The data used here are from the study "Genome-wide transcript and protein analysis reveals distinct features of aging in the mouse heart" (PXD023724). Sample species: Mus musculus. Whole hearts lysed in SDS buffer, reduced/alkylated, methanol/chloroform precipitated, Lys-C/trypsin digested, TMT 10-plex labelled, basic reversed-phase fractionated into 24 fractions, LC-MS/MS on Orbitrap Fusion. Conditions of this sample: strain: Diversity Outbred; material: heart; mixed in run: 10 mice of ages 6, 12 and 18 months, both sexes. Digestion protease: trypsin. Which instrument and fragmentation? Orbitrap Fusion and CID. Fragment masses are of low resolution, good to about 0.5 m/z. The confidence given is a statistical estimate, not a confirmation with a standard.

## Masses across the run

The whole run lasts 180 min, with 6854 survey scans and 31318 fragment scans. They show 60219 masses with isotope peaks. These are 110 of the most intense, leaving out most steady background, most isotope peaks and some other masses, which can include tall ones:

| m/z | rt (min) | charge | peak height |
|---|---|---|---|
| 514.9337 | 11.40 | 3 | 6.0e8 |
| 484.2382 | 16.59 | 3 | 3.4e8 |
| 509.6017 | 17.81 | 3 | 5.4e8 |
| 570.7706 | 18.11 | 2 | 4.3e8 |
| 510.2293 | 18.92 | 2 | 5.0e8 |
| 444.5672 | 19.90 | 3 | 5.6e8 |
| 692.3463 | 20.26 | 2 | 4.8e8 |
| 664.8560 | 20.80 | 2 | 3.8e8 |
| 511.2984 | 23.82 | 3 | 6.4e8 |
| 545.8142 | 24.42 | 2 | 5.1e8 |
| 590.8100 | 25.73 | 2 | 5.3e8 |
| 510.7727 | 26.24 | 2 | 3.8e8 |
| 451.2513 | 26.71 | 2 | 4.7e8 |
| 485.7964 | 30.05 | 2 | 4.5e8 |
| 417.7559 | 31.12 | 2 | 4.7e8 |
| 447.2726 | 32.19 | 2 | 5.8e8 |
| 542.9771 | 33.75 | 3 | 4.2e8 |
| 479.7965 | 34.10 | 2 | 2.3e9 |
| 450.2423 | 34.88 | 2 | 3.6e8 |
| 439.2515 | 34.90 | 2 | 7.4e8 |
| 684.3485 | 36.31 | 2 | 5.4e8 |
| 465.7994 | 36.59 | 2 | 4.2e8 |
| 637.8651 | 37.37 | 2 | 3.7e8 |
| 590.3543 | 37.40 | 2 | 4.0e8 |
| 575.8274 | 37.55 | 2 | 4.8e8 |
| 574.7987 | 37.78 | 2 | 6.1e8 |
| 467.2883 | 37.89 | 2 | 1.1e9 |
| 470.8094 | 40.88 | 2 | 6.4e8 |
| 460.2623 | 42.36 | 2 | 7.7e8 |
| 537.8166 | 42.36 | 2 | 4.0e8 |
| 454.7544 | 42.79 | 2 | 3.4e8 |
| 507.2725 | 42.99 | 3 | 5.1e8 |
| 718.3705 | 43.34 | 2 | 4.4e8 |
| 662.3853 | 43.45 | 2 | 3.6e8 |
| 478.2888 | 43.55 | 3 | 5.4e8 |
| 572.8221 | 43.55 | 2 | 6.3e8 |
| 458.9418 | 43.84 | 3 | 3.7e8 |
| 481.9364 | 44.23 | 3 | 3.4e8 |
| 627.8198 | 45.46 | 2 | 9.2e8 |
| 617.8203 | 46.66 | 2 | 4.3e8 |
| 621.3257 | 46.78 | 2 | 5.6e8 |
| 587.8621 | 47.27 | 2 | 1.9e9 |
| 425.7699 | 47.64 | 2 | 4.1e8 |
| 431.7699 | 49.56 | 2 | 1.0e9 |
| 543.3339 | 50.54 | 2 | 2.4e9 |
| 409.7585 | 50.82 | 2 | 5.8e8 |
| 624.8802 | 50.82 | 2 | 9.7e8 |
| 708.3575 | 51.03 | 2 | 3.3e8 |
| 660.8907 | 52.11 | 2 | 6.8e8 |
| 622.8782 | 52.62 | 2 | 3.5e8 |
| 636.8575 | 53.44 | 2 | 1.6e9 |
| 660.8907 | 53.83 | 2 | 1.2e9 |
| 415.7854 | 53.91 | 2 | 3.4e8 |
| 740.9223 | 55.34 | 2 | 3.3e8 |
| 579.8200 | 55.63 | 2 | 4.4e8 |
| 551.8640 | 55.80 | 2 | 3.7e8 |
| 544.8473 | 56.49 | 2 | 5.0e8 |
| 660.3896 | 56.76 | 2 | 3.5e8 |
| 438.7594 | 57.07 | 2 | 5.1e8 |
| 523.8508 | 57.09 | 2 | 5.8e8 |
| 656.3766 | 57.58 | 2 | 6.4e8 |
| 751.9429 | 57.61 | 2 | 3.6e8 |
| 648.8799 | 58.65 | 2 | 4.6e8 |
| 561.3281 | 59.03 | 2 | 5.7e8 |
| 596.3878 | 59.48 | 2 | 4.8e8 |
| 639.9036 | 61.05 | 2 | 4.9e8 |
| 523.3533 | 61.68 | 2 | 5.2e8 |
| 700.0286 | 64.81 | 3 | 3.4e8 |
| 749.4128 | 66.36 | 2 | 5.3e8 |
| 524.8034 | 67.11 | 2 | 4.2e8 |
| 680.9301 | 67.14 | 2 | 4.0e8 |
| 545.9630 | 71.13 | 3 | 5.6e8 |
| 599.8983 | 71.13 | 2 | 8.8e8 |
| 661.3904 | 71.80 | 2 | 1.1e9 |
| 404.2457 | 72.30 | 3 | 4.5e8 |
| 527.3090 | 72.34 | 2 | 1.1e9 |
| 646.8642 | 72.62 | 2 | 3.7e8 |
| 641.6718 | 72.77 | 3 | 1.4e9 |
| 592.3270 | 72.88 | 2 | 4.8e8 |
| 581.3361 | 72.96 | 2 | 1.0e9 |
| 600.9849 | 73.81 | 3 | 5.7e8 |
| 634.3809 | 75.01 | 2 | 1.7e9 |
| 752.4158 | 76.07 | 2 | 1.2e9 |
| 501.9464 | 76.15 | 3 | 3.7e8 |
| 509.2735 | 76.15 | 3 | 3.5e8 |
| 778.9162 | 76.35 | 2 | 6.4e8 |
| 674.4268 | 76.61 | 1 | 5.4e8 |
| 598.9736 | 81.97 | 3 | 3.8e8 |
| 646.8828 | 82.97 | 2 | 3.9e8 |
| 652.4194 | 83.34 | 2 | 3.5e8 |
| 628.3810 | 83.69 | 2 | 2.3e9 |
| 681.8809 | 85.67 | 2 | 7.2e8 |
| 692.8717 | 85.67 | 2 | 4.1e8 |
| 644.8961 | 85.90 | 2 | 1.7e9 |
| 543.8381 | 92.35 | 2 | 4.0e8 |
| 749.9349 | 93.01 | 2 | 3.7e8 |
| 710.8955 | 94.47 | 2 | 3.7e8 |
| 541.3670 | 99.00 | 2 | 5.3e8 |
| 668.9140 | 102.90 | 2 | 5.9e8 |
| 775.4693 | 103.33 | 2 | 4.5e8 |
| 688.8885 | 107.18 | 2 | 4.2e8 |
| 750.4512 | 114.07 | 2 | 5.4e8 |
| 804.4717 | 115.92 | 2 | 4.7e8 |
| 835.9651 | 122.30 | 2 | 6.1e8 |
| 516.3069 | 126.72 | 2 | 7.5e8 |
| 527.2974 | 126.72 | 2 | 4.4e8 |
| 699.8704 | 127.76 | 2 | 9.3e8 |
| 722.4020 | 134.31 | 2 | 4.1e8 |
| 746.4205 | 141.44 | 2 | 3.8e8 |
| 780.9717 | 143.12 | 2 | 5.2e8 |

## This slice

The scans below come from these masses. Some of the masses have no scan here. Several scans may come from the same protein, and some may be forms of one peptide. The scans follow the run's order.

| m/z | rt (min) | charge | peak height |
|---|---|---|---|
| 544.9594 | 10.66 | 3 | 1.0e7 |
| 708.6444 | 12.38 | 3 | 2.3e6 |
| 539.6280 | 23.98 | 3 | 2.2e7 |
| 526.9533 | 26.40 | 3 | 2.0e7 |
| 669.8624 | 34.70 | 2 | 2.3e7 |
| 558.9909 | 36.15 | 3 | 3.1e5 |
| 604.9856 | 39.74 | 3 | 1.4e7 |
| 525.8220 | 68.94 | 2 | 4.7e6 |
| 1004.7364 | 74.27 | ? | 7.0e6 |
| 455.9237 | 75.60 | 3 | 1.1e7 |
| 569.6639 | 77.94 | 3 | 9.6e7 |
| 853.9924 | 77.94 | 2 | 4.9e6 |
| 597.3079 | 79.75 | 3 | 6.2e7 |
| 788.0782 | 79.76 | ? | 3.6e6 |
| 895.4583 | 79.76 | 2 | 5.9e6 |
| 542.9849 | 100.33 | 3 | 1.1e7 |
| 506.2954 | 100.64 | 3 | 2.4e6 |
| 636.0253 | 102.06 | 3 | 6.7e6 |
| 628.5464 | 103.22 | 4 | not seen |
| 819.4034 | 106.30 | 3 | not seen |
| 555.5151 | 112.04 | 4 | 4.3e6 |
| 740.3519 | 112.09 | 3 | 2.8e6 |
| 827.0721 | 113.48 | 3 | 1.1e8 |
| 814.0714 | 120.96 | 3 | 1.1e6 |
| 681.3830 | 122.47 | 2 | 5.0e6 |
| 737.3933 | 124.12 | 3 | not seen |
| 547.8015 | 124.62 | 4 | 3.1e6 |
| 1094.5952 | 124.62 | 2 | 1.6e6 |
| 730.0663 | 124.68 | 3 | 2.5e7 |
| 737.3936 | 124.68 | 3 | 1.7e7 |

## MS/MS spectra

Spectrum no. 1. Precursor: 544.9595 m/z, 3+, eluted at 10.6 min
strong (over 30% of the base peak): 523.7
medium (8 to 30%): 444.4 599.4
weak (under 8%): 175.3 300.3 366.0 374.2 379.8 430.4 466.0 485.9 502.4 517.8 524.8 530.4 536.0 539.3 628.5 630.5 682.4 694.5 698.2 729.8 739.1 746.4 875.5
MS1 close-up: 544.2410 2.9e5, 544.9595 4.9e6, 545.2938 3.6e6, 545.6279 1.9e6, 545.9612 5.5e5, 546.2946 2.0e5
Candidate: [TMT6plex]-RASTIEM[Oxidation]PQQAR, confident, 99%
Peaks accounted for: 444.4 -> b6^2; 517.8 -> b7^2; 539.3 -> precursor-H2O^3; 599.4 -> y5; 729.8 -> b11^2; 746.4 -> y6

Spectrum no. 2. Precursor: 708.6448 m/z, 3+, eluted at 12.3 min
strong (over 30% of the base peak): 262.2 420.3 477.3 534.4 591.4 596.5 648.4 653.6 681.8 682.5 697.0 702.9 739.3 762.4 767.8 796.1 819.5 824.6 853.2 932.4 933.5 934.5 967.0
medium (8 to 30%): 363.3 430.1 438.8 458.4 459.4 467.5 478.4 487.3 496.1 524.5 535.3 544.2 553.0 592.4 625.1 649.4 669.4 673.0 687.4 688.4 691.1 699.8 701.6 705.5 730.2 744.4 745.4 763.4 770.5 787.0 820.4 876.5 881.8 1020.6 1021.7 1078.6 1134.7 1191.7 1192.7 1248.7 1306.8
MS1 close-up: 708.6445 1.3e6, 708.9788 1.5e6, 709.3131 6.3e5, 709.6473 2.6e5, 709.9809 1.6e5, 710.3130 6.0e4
Candidate: [TMT6plex]-YEM[Oxidation]TYSGGGGGGGGGGGGGTSR, confident, 99%
Peaks accounted for: 262.2 -> y2; 363.3 -> y3; 420.3 -> y4; 438.8 -> y12^2; 467.5 -> y13^2; 477.3 -> y5; 478.4 -> y5 13C; 496.1 -> y14^2; 524.5 -> y15^2; 534.4 -> y6; 535.3 -> y6 13C; 553.0 -> y16^2; 591.4 -> y7; 592.4 -> y7 13C; 596.5 -> y17^2; 648.4 -> y8; 649.4 -> y8 13C; 653.6 -> b11^2; 669.4 -> b3; 673.0 -> b12-H2O^2; 681.8 -> b12^2; 687.4 -> y9-H2O; 701.6 -> b13-H2O^2; 702.9 -> precursor-H2O^3; 705.5 -> y9; 744.4 -> y10-H2O; 745.4 -> y10-NH3; 762.4 -> y10; 763.4 -> y10 13C; 767.8 -> b15^2; 770.5 -> b4; 787.0 -> b16-H2O^2; 796.1 -> b16^2; 819.5 -> y11; 820.4 -> y11 13C; 824.6 -> b17^2; 853.2 -> b18^2; 876.5 -> y12; 881.8 -> b19^2; 932.4 -> b20^2; 933.5 -> y13 or b5; 1020.6 -> b6; 1021.7 -> b6 13C; 1134.7 -> b8; 1191.7 -> b9 or y17; 1248.7 -> b10

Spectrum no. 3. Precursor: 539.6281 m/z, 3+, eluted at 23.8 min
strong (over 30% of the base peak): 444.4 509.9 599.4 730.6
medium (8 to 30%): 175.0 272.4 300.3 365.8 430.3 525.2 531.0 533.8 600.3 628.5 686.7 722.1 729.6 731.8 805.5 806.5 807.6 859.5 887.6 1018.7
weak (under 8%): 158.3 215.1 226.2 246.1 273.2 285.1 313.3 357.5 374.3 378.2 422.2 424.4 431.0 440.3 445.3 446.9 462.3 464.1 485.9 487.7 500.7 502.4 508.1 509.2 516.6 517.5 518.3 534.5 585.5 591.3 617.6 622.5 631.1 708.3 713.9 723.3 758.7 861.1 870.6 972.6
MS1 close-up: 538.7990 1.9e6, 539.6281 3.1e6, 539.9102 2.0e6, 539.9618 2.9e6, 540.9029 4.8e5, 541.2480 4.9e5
Against scan 1, this peptide measures about 15.99 Da lighter. Shared peaks include that scan's b6^2 and y5. Moved by the same mass, divided by the ion's charge: that scan's b7^2 to 509.9, b11^2 to 722.1.
Candidate: [TMT6plex]-RASTIEMPQQAR, confident, 99%
Peaks accounted for: 300.3 -> y5^2; 365.8 -> y6^2; 374.3 -> y3; 430.3 -> y7^2; 444.4 -> b6^2; 502.4 -> y4; 509.9 -> b7^2; 533.8 -> precursor-H2O^3; 599.4 -> y5; 600.3 -> y5 13C; 622.5 -> b9^2; 628.5 -> b4-NH3; 686.7 -> b10^2; 722.1 -> b11^2; 730.6 -> y6 or a5; 758.7 -> b5; 859.5 -> y7; 870.6 -> b6-NH3; 887.6 -> b6; 972.6 -> y8; 1018.7 -> b7

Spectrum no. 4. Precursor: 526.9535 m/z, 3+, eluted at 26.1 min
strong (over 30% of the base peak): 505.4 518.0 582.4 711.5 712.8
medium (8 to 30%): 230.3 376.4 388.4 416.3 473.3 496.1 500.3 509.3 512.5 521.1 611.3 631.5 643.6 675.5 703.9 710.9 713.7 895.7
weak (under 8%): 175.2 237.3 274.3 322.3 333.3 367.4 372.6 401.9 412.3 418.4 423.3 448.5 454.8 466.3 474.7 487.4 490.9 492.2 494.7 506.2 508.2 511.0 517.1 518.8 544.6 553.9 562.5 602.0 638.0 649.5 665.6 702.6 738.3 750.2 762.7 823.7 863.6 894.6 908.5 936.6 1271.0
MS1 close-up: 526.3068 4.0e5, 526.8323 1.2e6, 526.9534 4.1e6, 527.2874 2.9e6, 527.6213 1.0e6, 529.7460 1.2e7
Candidate: not identified

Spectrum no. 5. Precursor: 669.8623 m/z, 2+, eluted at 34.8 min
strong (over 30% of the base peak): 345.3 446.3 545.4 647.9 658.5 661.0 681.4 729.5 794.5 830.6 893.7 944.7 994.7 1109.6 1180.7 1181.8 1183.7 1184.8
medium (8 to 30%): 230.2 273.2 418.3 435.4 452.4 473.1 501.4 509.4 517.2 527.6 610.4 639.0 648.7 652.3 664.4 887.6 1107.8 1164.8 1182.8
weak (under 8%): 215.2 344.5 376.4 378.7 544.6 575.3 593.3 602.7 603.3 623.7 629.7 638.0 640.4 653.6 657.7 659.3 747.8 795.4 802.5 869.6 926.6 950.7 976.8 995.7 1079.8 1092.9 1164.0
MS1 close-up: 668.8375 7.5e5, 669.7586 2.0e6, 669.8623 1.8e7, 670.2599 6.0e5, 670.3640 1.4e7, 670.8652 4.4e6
Candidate: [TMT6plex]-N[Deamidated]TVIATGGYGR, confident, 99%
Peaks accounted for: 215.2 -> y2-NH3; 345.3 -> b1; 418.3 -> a2; 435.4 -> y4-NH3; 446.3 -> b2; 452.4 -> y4; 509.4 -> y5; 545.4 -> b3; 593.3 -> y6-NH3; 610.4 -> y6; 640.4 -> b4-H2O; 658.5 -> b4; 661.0 -> precursor-H2O^2; 664.4 -> y7-NH3; 681.4 -> y7; 729.5 -> b5; 794.5 -> y8; 795.4 -> y8 13C; 802.5 -> a6; 830.6 -> b6; 869.6 -> b7-H2O; 887.6 -> b7; 893.7 -> y9; 926.6 -> b8-H2O; 944.7 -> b8; 994.7 -> y10; 995.7 -> y10 13C; 1079.8 -> a9; 1107.8 -> b9; 1164.8 -> b10

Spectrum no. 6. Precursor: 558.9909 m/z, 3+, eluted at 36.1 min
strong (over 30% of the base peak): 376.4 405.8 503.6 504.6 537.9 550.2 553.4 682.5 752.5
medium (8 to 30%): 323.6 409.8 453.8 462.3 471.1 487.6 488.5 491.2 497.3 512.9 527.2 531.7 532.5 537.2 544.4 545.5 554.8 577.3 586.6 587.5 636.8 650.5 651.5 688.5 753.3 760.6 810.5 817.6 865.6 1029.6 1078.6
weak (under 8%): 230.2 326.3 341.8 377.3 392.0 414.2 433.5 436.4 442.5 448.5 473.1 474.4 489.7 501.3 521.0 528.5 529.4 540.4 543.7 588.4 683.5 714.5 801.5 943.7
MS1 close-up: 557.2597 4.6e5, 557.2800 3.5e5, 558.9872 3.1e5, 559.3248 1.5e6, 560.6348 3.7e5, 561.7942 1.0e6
Candidate: [TMT6plex]-TTIHQLTM[Oxidation]QK[TMT6plex], confident, 99%
Peaks accounted for: 326.3 -> y3^2; 341.8 -> b4^2; 376.4 -> y1; 377.3 -> y1 13C; 405.8 -> b5^2; 433.5 -> y5^2; 462.3 -> b6^2; 497.3 -> y6^2; 512.9 -> b7^2; 545.5 -> b3; 553.4 -> precursor-H2O^3; 586.6 -> b8^2; 650.5 -> b9^2; 651.5 -> y3; 682.5 -> b4; 683.5 -> b4 13C; 752.5 -> y4; 753.3 -> y4 13C; 810.5 -> b5; 865.6 -> y5

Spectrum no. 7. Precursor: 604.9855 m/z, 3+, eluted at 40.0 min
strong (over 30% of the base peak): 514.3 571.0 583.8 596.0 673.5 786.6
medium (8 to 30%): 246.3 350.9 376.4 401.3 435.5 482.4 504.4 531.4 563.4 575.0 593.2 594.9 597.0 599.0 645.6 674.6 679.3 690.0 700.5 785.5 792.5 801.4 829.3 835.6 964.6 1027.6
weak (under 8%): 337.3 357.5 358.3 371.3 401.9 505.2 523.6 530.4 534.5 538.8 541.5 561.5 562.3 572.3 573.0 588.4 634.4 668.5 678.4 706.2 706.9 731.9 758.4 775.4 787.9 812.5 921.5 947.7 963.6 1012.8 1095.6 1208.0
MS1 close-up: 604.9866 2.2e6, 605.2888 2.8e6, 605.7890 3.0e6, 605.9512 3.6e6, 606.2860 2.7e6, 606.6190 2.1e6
Candidate: [TMT6plex]-QSVELPETHQM[Oxidation]LR, confident, 99%
Peaks accounted for: 350.9 -> y5^2; 401.3 -> y6^2; 435.5 -> y3; 514.3 -> y8^2; 563.4 -> y4; 571.0 -> y9^2; 673.5 -> b4; 674.6 -> b4 13C; 690.0 -> b10^2; 700.5 -> y5; 786.6 -> b5; 801.4 -> y6; 1027.6 -> y8

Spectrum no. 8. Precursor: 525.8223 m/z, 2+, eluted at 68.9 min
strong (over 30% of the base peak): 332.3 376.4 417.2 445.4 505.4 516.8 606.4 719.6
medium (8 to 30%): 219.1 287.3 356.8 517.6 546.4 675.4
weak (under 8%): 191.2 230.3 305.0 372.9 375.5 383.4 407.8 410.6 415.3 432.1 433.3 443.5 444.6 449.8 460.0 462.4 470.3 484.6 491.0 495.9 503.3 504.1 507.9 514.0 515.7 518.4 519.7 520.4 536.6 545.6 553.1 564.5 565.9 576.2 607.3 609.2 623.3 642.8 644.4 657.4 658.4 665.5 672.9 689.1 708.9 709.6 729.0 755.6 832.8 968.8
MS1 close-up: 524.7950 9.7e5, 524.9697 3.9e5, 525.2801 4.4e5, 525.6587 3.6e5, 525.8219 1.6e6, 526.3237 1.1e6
Candidate: FAILTEK[TMT6plex], confident, 98%
Peaks accounted for: 191.2 -> a2; 219.1 -> b2; 332.3 -> b3; 376.4 -> y1; 417.2 -> y5^2; 445.4 -> b4; 505.4 -> y2; 516.8 -> precursor-H2O^2; 546.4 -> b5; 606.4 -> y3; 607.3 -> y3 13C; 657.4 -> b6-H2O; 675.4 -> b6; 719.6 -> y4; 832.8 -> y5

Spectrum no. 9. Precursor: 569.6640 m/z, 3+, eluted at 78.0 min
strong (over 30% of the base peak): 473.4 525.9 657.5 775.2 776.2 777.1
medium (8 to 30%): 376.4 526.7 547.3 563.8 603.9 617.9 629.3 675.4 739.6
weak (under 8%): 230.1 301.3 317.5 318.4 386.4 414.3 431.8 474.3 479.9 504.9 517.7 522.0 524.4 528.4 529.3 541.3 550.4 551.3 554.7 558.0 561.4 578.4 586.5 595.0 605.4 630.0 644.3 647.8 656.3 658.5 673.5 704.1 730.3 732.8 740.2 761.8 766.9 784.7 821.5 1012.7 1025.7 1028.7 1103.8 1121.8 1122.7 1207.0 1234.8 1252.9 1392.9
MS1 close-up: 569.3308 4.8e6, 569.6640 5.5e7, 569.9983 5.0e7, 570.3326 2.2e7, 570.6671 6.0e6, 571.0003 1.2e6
Candidate: [TMT6plex]-ALNEGGLQSIPK[TMT6plex] with a sodium ion in place of a proton (+21.982 Da) (unlocalised), probable, 90%
Peaks accounted for: 301.3 -> b1; 376.4 -> y1; 386.4 -> a2; 414.3 -> b2; 473.4 -> y2; 474.3 -> y2 13C; 528.4 -> b3; 561.4 -> b9^2; 563.8 -> precursor-H2O^3; 586.5 -> y3; 617.9 -> b10^2; 657.5 -> b11-H2O^2; 673.5 -> y4; 704.1 -> y11^2; 1028.7 -> y8; 1121.8 -> b9; 1122.7 -> b9 13C; 1234.8 -> b10

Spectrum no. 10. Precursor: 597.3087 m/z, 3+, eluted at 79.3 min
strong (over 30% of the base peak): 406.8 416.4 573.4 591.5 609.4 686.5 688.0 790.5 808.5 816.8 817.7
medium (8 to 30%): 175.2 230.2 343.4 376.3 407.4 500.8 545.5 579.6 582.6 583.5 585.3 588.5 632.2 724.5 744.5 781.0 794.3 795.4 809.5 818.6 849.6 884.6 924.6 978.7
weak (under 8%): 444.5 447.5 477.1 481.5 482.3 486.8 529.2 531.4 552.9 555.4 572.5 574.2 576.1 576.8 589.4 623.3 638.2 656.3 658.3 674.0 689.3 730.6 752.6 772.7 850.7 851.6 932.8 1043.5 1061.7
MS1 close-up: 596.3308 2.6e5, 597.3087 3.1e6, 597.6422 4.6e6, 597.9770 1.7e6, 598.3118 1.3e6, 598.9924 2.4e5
Candidate: [TMT6plex]-ITEIYEGTSEIQR + a sodium ion in place of a proton (+21.982 Da) (site open), probable, 90%
Peaks accounted for: 175.2 -> y1; 343.4 -> b1; 416.4 -> y3; 444.5 -> b2; 500.8 -> b6^2; 545.5 -> y4 or a3; 552.9 -> y9^2; 555.4 -> b3-H2O; 573.4 -> b3; 574.2 -> b3 13C; 591.5 -> precursor-H2O^3; 609.4 -> y10^2; 674.0 -> y11^2; 686.5 -> b4; 688.0 -> b10^2; 724.5 -> y12^2; 744.5 -> b11^2; 790.5 -> y7; 808.5 -> b12^2; 849.6 -> b5; 850.7 -> b5 13C

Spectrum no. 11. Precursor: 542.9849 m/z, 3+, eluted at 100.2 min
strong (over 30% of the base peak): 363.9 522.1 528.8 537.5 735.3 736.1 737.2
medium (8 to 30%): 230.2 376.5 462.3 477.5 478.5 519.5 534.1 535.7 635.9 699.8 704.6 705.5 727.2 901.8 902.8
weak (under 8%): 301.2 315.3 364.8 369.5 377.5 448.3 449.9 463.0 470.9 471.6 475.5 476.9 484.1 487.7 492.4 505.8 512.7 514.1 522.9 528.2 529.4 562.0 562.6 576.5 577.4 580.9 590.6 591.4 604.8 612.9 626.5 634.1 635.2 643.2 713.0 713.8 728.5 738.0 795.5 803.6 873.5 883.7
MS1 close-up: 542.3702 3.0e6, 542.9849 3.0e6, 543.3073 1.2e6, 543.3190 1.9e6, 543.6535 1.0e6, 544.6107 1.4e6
Candidate: [TMT6plex]-LQSLTENLTK[TMT6plex], carrying a sodium ion in place of a proton (+21.982 Da) at an undetermined site, possible, 40% or something else, possible, 60%
Peaks accounted for: 376.5 -> y1; 377.5 -> y1 13C; 462.3 -> b6^2; 471.6 -> b2; 477.5 -> y2; 519.5 -> b7^2; 535.7 -> y7^2; 590.6 -> y3; 643.2 -> y9^2; 704.6 -> y4

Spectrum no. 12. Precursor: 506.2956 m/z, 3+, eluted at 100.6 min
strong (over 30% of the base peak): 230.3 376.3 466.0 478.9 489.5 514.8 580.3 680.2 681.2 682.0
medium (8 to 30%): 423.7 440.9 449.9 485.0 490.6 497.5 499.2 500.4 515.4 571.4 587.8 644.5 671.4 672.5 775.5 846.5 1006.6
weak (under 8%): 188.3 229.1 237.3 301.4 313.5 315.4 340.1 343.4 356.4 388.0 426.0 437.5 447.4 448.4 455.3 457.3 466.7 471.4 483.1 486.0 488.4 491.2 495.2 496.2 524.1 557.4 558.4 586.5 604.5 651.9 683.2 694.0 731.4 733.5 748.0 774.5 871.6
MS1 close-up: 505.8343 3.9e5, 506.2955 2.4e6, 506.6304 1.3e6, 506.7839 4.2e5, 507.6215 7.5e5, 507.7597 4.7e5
Candidate: [TMT6plex]-ISQLYGDLK[TMT6plex], carrying a sodium ion in place of a proton (+21.982 Da) at an undetermined site, probable, 90%
Peaks accounted for: 343.4 -> b1; 376.3 -> y1; 423.7 -> y5^2; 489.5 -> y2; 490.6 -> y2 13C; 500.4 -> precursor-H2O^3; 514.8 -> b7^2; 558.4 -> b3; 571.4 -> b8^2; 587.8 -> y8^2; 671.4 -> b4; 846.5 -> y5

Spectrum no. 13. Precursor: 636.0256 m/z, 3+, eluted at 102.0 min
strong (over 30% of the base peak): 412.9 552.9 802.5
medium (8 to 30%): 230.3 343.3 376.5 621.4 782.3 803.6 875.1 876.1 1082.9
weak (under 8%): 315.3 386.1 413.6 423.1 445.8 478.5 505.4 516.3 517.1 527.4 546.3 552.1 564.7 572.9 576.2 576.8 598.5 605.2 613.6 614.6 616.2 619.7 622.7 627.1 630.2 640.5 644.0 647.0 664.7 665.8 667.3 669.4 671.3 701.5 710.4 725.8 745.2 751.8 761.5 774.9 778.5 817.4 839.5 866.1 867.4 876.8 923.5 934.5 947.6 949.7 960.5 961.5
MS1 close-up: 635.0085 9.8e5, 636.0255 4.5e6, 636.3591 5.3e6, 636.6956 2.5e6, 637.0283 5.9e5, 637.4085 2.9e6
Candidate: no confident match

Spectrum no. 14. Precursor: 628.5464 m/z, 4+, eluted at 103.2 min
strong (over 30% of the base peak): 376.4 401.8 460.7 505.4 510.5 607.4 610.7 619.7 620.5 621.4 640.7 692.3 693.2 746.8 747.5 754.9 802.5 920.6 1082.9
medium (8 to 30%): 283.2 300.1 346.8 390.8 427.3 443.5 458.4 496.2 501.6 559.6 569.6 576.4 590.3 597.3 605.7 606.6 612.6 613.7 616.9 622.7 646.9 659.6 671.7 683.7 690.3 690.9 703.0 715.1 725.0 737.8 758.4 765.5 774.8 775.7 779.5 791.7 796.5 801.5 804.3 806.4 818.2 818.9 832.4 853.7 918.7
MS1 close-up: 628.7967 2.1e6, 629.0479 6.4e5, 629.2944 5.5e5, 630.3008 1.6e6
Candidate: [TMT6plex]-DLYANNVLSGGTTM[Oxidation]YPGIADR and a calcium ion in place of two protons (+37.947 Da), position not fixed by the fragments, unlikely, 20% or [TMT6plex]-DLYANNVLSGGTTMYP[Oxidation]GIADR + a calcium ion in place of two protons (+37.947 Da) (site open), unlikely, 20% or something else, possible, 60%
Peaks accounted for (first sequence): 458.4 -> b2; 621.4 -> b3; 646.9 -> y12^2; 690.3 -> y13^2; 692.3 -> b4; 693.2 -> b4 13C; 746.8 -> y14^2; 796.5 -> y15^2; 806.4 -> b5; 853.7 -> y16^2; 920.6 -> b6

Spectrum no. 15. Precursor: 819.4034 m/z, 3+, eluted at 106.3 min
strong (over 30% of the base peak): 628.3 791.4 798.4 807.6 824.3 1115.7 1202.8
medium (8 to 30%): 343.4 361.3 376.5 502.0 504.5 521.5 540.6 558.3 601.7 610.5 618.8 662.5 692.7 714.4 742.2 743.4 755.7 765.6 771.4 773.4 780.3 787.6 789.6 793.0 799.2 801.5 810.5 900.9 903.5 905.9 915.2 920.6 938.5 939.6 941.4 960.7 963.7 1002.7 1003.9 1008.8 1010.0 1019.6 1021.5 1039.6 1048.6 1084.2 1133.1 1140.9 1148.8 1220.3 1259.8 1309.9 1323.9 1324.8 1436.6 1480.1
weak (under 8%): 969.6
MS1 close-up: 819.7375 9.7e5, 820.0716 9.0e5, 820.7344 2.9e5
Candidate: no peptide assigned

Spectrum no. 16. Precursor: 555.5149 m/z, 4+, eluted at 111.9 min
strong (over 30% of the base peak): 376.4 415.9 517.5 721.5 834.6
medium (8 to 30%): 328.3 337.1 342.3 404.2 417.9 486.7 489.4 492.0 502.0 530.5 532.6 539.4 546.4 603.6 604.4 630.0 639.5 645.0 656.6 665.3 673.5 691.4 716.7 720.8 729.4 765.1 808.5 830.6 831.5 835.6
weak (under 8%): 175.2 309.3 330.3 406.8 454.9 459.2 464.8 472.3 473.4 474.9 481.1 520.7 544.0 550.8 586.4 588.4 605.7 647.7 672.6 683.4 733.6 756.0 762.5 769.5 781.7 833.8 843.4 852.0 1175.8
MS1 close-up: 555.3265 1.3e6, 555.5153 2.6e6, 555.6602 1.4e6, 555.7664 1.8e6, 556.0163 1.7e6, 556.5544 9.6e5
Candidate: [TMT6plex]-SSLSSAQADFNQLAELDR, carrying a calcium ion in place of two protons (+37.947 Da) at an undetermined site, probable, 90%
Peaks accounted for: 175.2 -> y1; 376.4 -> a2; 404.2 -> b2; 489.4 -> a3; 517.5 -> b3; 603.6 -> y5; 604.4 -> b4; 630.0 -> y10^2; 665.3 -> y11^2; 673.5 -> b5-H2O; 691.4 -> b5; 716.7 -> y6; 729.4 -> y12^2; 756.0 -> y13-H2O^2; 762.5 -> b6; 765.1 -> y13^2; 808.5 -> y14^2; 852.0 -> y15^2

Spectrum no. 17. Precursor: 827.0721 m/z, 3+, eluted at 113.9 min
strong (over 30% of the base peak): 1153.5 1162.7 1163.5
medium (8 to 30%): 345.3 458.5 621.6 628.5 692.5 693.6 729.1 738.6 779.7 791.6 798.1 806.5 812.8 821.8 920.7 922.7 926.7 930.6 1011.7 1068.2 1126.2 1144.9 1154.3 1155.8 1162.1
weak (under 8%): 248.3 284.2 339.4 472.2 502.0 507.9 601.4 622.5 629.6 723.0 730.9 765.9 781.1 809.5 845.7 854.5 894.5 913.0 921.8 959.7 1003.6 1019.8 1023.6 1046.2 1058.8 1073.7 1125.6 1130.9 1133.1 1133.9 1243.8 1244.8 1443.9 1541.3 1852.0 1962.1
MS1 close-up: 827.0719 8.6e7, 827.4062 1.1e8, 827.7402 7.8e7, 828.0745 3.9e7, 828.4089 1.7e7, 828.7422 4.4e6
Candidate: not identified

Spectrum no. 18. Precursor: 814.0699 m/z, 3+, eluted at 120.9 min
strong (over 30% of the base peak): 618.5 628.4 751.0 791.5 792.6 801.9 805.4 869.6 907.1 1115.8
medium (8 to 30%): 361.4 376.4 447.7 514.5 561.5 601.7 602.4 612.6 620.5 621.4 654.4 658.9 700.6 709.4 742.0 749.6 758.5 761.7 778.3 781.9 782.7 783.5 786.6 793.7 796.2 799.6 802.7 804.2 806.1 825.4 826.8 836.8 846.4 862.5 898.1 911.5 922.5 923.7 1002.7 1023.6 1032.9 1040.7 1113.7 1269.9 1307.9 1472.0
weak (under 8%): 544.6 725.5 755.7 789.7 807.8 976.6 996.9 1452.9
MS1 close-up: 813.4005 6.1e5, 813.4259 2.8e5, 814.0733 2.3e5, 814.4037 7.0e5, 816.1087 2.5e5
Candidate: [TMT6plex]-DLYAN[Ammonia-loss]NVLSGGTTMYPGIADR, unlikely, 20% or [TMT6plex]-DLYANN[Ammonia-loss]VLSGGTTMYPGIADR, unlikely, 15% or something else, likely, 65%
Peaks accounted for (first sequence): 361.4 -> y3; 621.4 -> b3; 628.4 -> y6; 654.4 -> y13-H2O^2; 658.9 -> b11^2; 700.6 -> b12-H2O^2; 709.4 -> b12^2; 751.0 -> b13-H2O^2; 789.7 -> b5; 791.5 -> y7; 792.6 -> y7 13C; 825.4 -> b14^2; 826.8 -> y16^2; 898.1 -> b15-H2O^2; 907.1 -> b15^2; 922.5 -> y8; 923.7 -> y8 13C; 1002.7 -> b7; 1023.6 -> y9; 1040.7 -> b18^2; 1115.8 -> b8

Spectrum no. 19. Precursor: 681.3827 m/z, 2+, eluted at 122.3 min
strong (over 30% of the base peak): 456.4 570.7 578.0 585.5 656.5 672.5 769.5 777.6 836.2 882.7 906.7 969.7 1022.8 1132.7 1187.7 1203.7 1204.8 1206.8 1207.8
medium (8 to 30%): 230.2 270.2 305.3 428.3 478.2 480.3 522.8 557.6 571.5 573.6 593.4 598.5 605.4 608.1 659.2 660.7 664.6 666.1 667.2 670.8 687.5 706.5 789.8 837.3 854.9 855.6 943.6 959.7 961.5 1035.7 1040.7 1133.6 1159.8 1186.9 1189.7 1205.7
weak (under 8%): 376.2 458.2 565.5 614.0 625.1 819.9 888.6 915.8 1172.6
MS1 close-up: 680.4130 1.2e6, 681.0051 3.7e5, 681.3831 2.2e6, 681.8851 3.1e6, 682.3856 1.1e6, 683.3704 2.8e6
Candidate: [TMT6plex]-PEEAILSAFR, confident, 99%
Peaks accounted for: 305.3 -> y2-NH3; 376.2 -> y3-NH3; 428.3 -> a2; 456.4 -> b2; 480.3 -> y4; 585.5 -> b3; 593.4 -> y5; 656.5 -> b4; 672.5 -> precursor-H2O^2; 706.5 -> y6; 769.5 -> b5; 777.6 -> y7; 882.7 -> b6; 888.6 -> y8-H2O; 906.7 -> y8; 969.7 -> b7; 1035.7 -> y9; 1040.7 -> b8; 1187.7 -> b9

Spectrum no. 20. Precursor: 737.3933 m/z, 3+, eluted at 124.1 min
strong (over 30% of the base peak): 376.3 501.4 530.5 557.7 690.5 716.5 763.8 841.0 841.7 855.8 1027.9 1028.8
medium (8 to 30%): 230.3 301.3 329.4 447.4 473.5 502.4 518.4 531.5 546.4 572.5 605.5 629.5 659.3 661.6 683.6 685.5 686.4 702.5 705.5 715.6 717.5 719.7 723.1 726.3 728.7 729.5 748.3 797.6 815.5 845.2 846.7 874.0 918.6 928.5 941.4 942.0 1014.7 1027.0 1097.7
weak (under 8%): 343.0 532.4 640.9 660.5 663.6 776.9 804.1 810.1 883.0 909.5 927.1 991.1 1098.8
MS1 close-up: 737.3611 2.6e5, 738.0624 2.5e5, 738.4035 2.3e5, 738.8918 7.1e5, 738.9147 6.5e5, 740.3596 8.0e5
Candidate: not identified

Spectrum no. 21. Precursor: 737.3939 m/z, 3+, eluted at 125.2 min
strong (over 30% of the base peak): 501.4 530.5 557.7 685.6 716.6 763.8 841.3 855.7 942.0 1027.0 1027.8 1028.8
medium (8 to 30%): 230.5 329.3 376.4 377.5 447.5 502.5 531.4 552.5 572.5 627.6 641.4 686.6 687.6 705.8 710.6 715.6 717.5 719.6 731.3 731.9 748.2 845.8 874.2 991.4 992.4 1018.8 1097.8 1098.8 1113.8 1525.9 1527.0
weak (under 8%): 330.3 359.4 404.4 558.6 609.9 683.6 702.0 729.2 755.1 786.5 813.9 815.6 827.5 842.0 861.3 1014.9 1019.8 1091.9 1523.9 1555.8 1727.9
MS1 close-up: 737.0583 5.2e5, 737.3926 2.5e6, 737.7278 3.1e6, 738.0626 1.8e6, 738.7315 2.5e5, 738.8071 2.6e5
Candidate: not identified

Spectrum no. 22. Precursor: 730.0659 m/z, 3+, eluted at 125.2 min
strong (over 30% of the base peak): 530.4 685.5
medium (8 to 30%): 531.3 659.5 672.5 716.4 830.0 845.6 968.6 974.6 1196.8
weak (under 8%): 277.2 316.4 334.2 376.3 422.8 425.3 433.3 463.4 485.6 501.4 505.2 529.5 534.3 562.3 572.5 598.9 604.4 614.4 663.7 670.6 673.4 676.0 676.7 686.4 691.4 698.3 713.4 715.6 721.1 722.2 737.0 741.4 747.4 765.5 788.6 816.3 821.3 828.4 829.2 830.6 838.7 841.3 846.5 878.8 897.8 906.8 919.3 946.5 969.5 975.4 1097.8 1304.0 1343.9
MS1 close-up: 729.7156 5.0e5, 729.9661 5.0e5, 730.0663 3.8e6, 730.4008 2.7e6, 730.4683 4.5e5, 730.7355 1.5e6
Candidate: [TMT6plex]-VGDAIPSVEVFEGEPGK[TMT6plex], confident, 99%
Peaks accounted for: 376.3 -> y1; 433.3 -> y2; 501.4 -> b3; 530.4 -> y3; 531.3 -> y3 13C; 598.9 -> b10^2; 659.5 -> y4; 672.5 -> b11^2; 685.5 -> b5; 686.4 -> b5 13C; 716.4 -> y5; 737.0 -> b12^2; 830.0 -> b14^2; 845.6 -> y6; 846.5 -> y6 13C; 878.8 -> b15^2; 968.6 -> b8; 969.5 -> b8 13C; 974.6 -> y7-H2O; 975.4 -> y7-H2O 13C; 1196.8 -> b10; 1343.9 -> b11

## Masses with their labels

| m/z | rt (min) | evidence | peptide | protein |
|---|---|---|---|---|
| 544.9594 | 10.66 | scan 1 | [TMT6plex]-RASTIEM[Oxidation]PQQAR | Pln |
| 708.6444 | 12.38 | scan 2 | [TMT6plex]-YEM[Oxidation]TYSGGGGGGGGGGGGGTSR | Dsp |
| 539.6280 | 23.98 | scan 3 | [TMT6plex]-RASTIEMPQQAR | Pln |
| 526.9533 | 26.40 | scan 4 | unknown | - |
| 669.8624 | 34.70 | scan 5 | [TMT6plex]-N[Deamidated]TVIATGGYGR | Sdha |
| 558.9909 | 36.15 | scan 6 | [TMT6plex]-TTIHQLTM[Oxidation]QK[TMT6plex] | Dsp |
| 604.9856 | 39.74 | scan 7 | [TMT6plex]-QSVELPETHQM[Oxidation]LR | Acads |
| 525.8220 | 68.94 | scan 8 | FAILTEK[TMT6plex] | Etfdh |
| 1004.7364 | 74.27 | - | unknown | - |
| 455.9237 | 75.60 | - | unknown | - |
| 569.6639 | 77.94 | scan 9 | [TMT6plex]-ALNEGGLQSIPK[TMT6plex] and a sodium ion in place of a proton (+21.982 Da), position not fixed by the fragments | Etfdh |
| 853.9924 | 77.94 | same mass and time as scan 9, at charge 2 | [TMT6plex]-ALNEGGLQSIPK[TMT6plex] plus a sodium ion in place of a proton (+21.982 Da), site not determined | Etfdh |
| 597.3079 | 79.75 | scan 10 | [TMT6plex]-ITEIYEGTSEIQR with a sodium ion in place of a proton (+21.982 Da); the site is not settled | Acads |
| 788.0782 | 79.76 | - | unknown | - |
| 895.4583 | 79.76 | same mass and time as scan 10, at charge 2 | [TMT6plex]-ITEIYEGTSEIQR and a sodium ion in place of a proton (+21.982 Da), position not fixed by the fragments | Acads |
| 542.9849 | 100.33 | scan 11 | [TMT6plex]-LQSLTENLTK[TMT6plex], carrying a sodium ion in place of a proton (+21.982 Da) at an undetermined site (only a guess) | Dsp, if the peptide is right |
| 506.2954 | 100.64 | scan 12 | [TMT6plex]-ISQLYGDLK[TMT6plex] with a sodium ion in place of a proton (+21.982 Da) (unlocalised) | Sdha |
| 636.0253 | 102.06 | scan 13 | unknown | - |
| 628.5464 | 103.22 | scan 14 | [TMT6plex]-DLYANNVLSGGTTM[Oxidation]YPGIADR and a calcium ion in place of two protons (+37.947 Da), position not fixed by the fragments (only a guess) | Acta2 (or a close relative), if the peptide is right |
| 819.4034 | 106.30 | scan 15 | unknown | - |
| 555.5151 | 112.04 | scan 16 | [TMT6plex]-SSLSSAQADFNQLAELDR plus a calcium ion in place of two protons (+37.947 Da), site not determined | Sptan1 |
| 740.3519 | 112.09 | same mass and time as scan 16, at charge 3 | [TMT6plex]-SSLSSAQADFNQLAELDR plus a calcium ion in place of two protons (+37.947 Da), site not determined | Sptan1 |
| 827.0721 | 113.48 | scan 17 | unknown | - |
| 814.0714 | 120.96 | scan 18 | [TMT6plex]-DLYAN[Ammonia-loss]NVLSGGTTMYPGIADR (only a guess) | Acta2 (or a close relative), if the peptide is right |
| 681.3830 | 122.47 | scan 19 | [TMT6plex]-PEEAILSAFR | Myl7 |
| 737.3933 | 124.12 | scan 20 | unknown | - |
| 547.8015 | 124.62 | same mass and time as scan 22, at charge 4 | [TMT6plex]-VGDAIPSVEVFEGEPGK[TMT6plex] | Prdx5 |
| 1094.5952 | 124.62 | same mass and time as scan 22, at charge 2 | [TMT6plex]-VGDAIPSVEVFEGEPGK[TMT6plex] | Prdx5 |
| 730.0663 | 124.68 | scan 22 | [TMT6plex]-VGDAIPSVEVFEGEPGK[TMT6plex] | Prdx5 |
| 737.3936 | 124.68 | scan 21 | unknown | - |

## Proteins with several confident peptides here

- Scans 2 and 6: 2 peptides of Desmoplakin (Dsp, E9Q557). These scans cover residues 28-49 and 1387-1396 of its 2883 residues. Scan 11 may belong here too.
- Scans 5 and 12: 2 peptides of Succinate dehydrogenase [ubiquinone] flavoprotein subunit, mitochondrial (Sdha, Q8K2B3). These scans cover residues 251-261 and 539-547 of its 664 residues.
- Scans 7 and 10: 2 peptides of Short-chain specific acyl-CoA dehydrogenase, mitochondrial (Acads, Q07417). These scans cover residues 30-42 and 387-399 of its 412 residues.
- Scans 8 and 9: 2 peptides of Electron transfer flavoprotein-ubiquinone oxidoreductase, mitochondrial (Etfdh, Q921G7). These scans cover residues 146-152 and 364-375 of its 616 residues.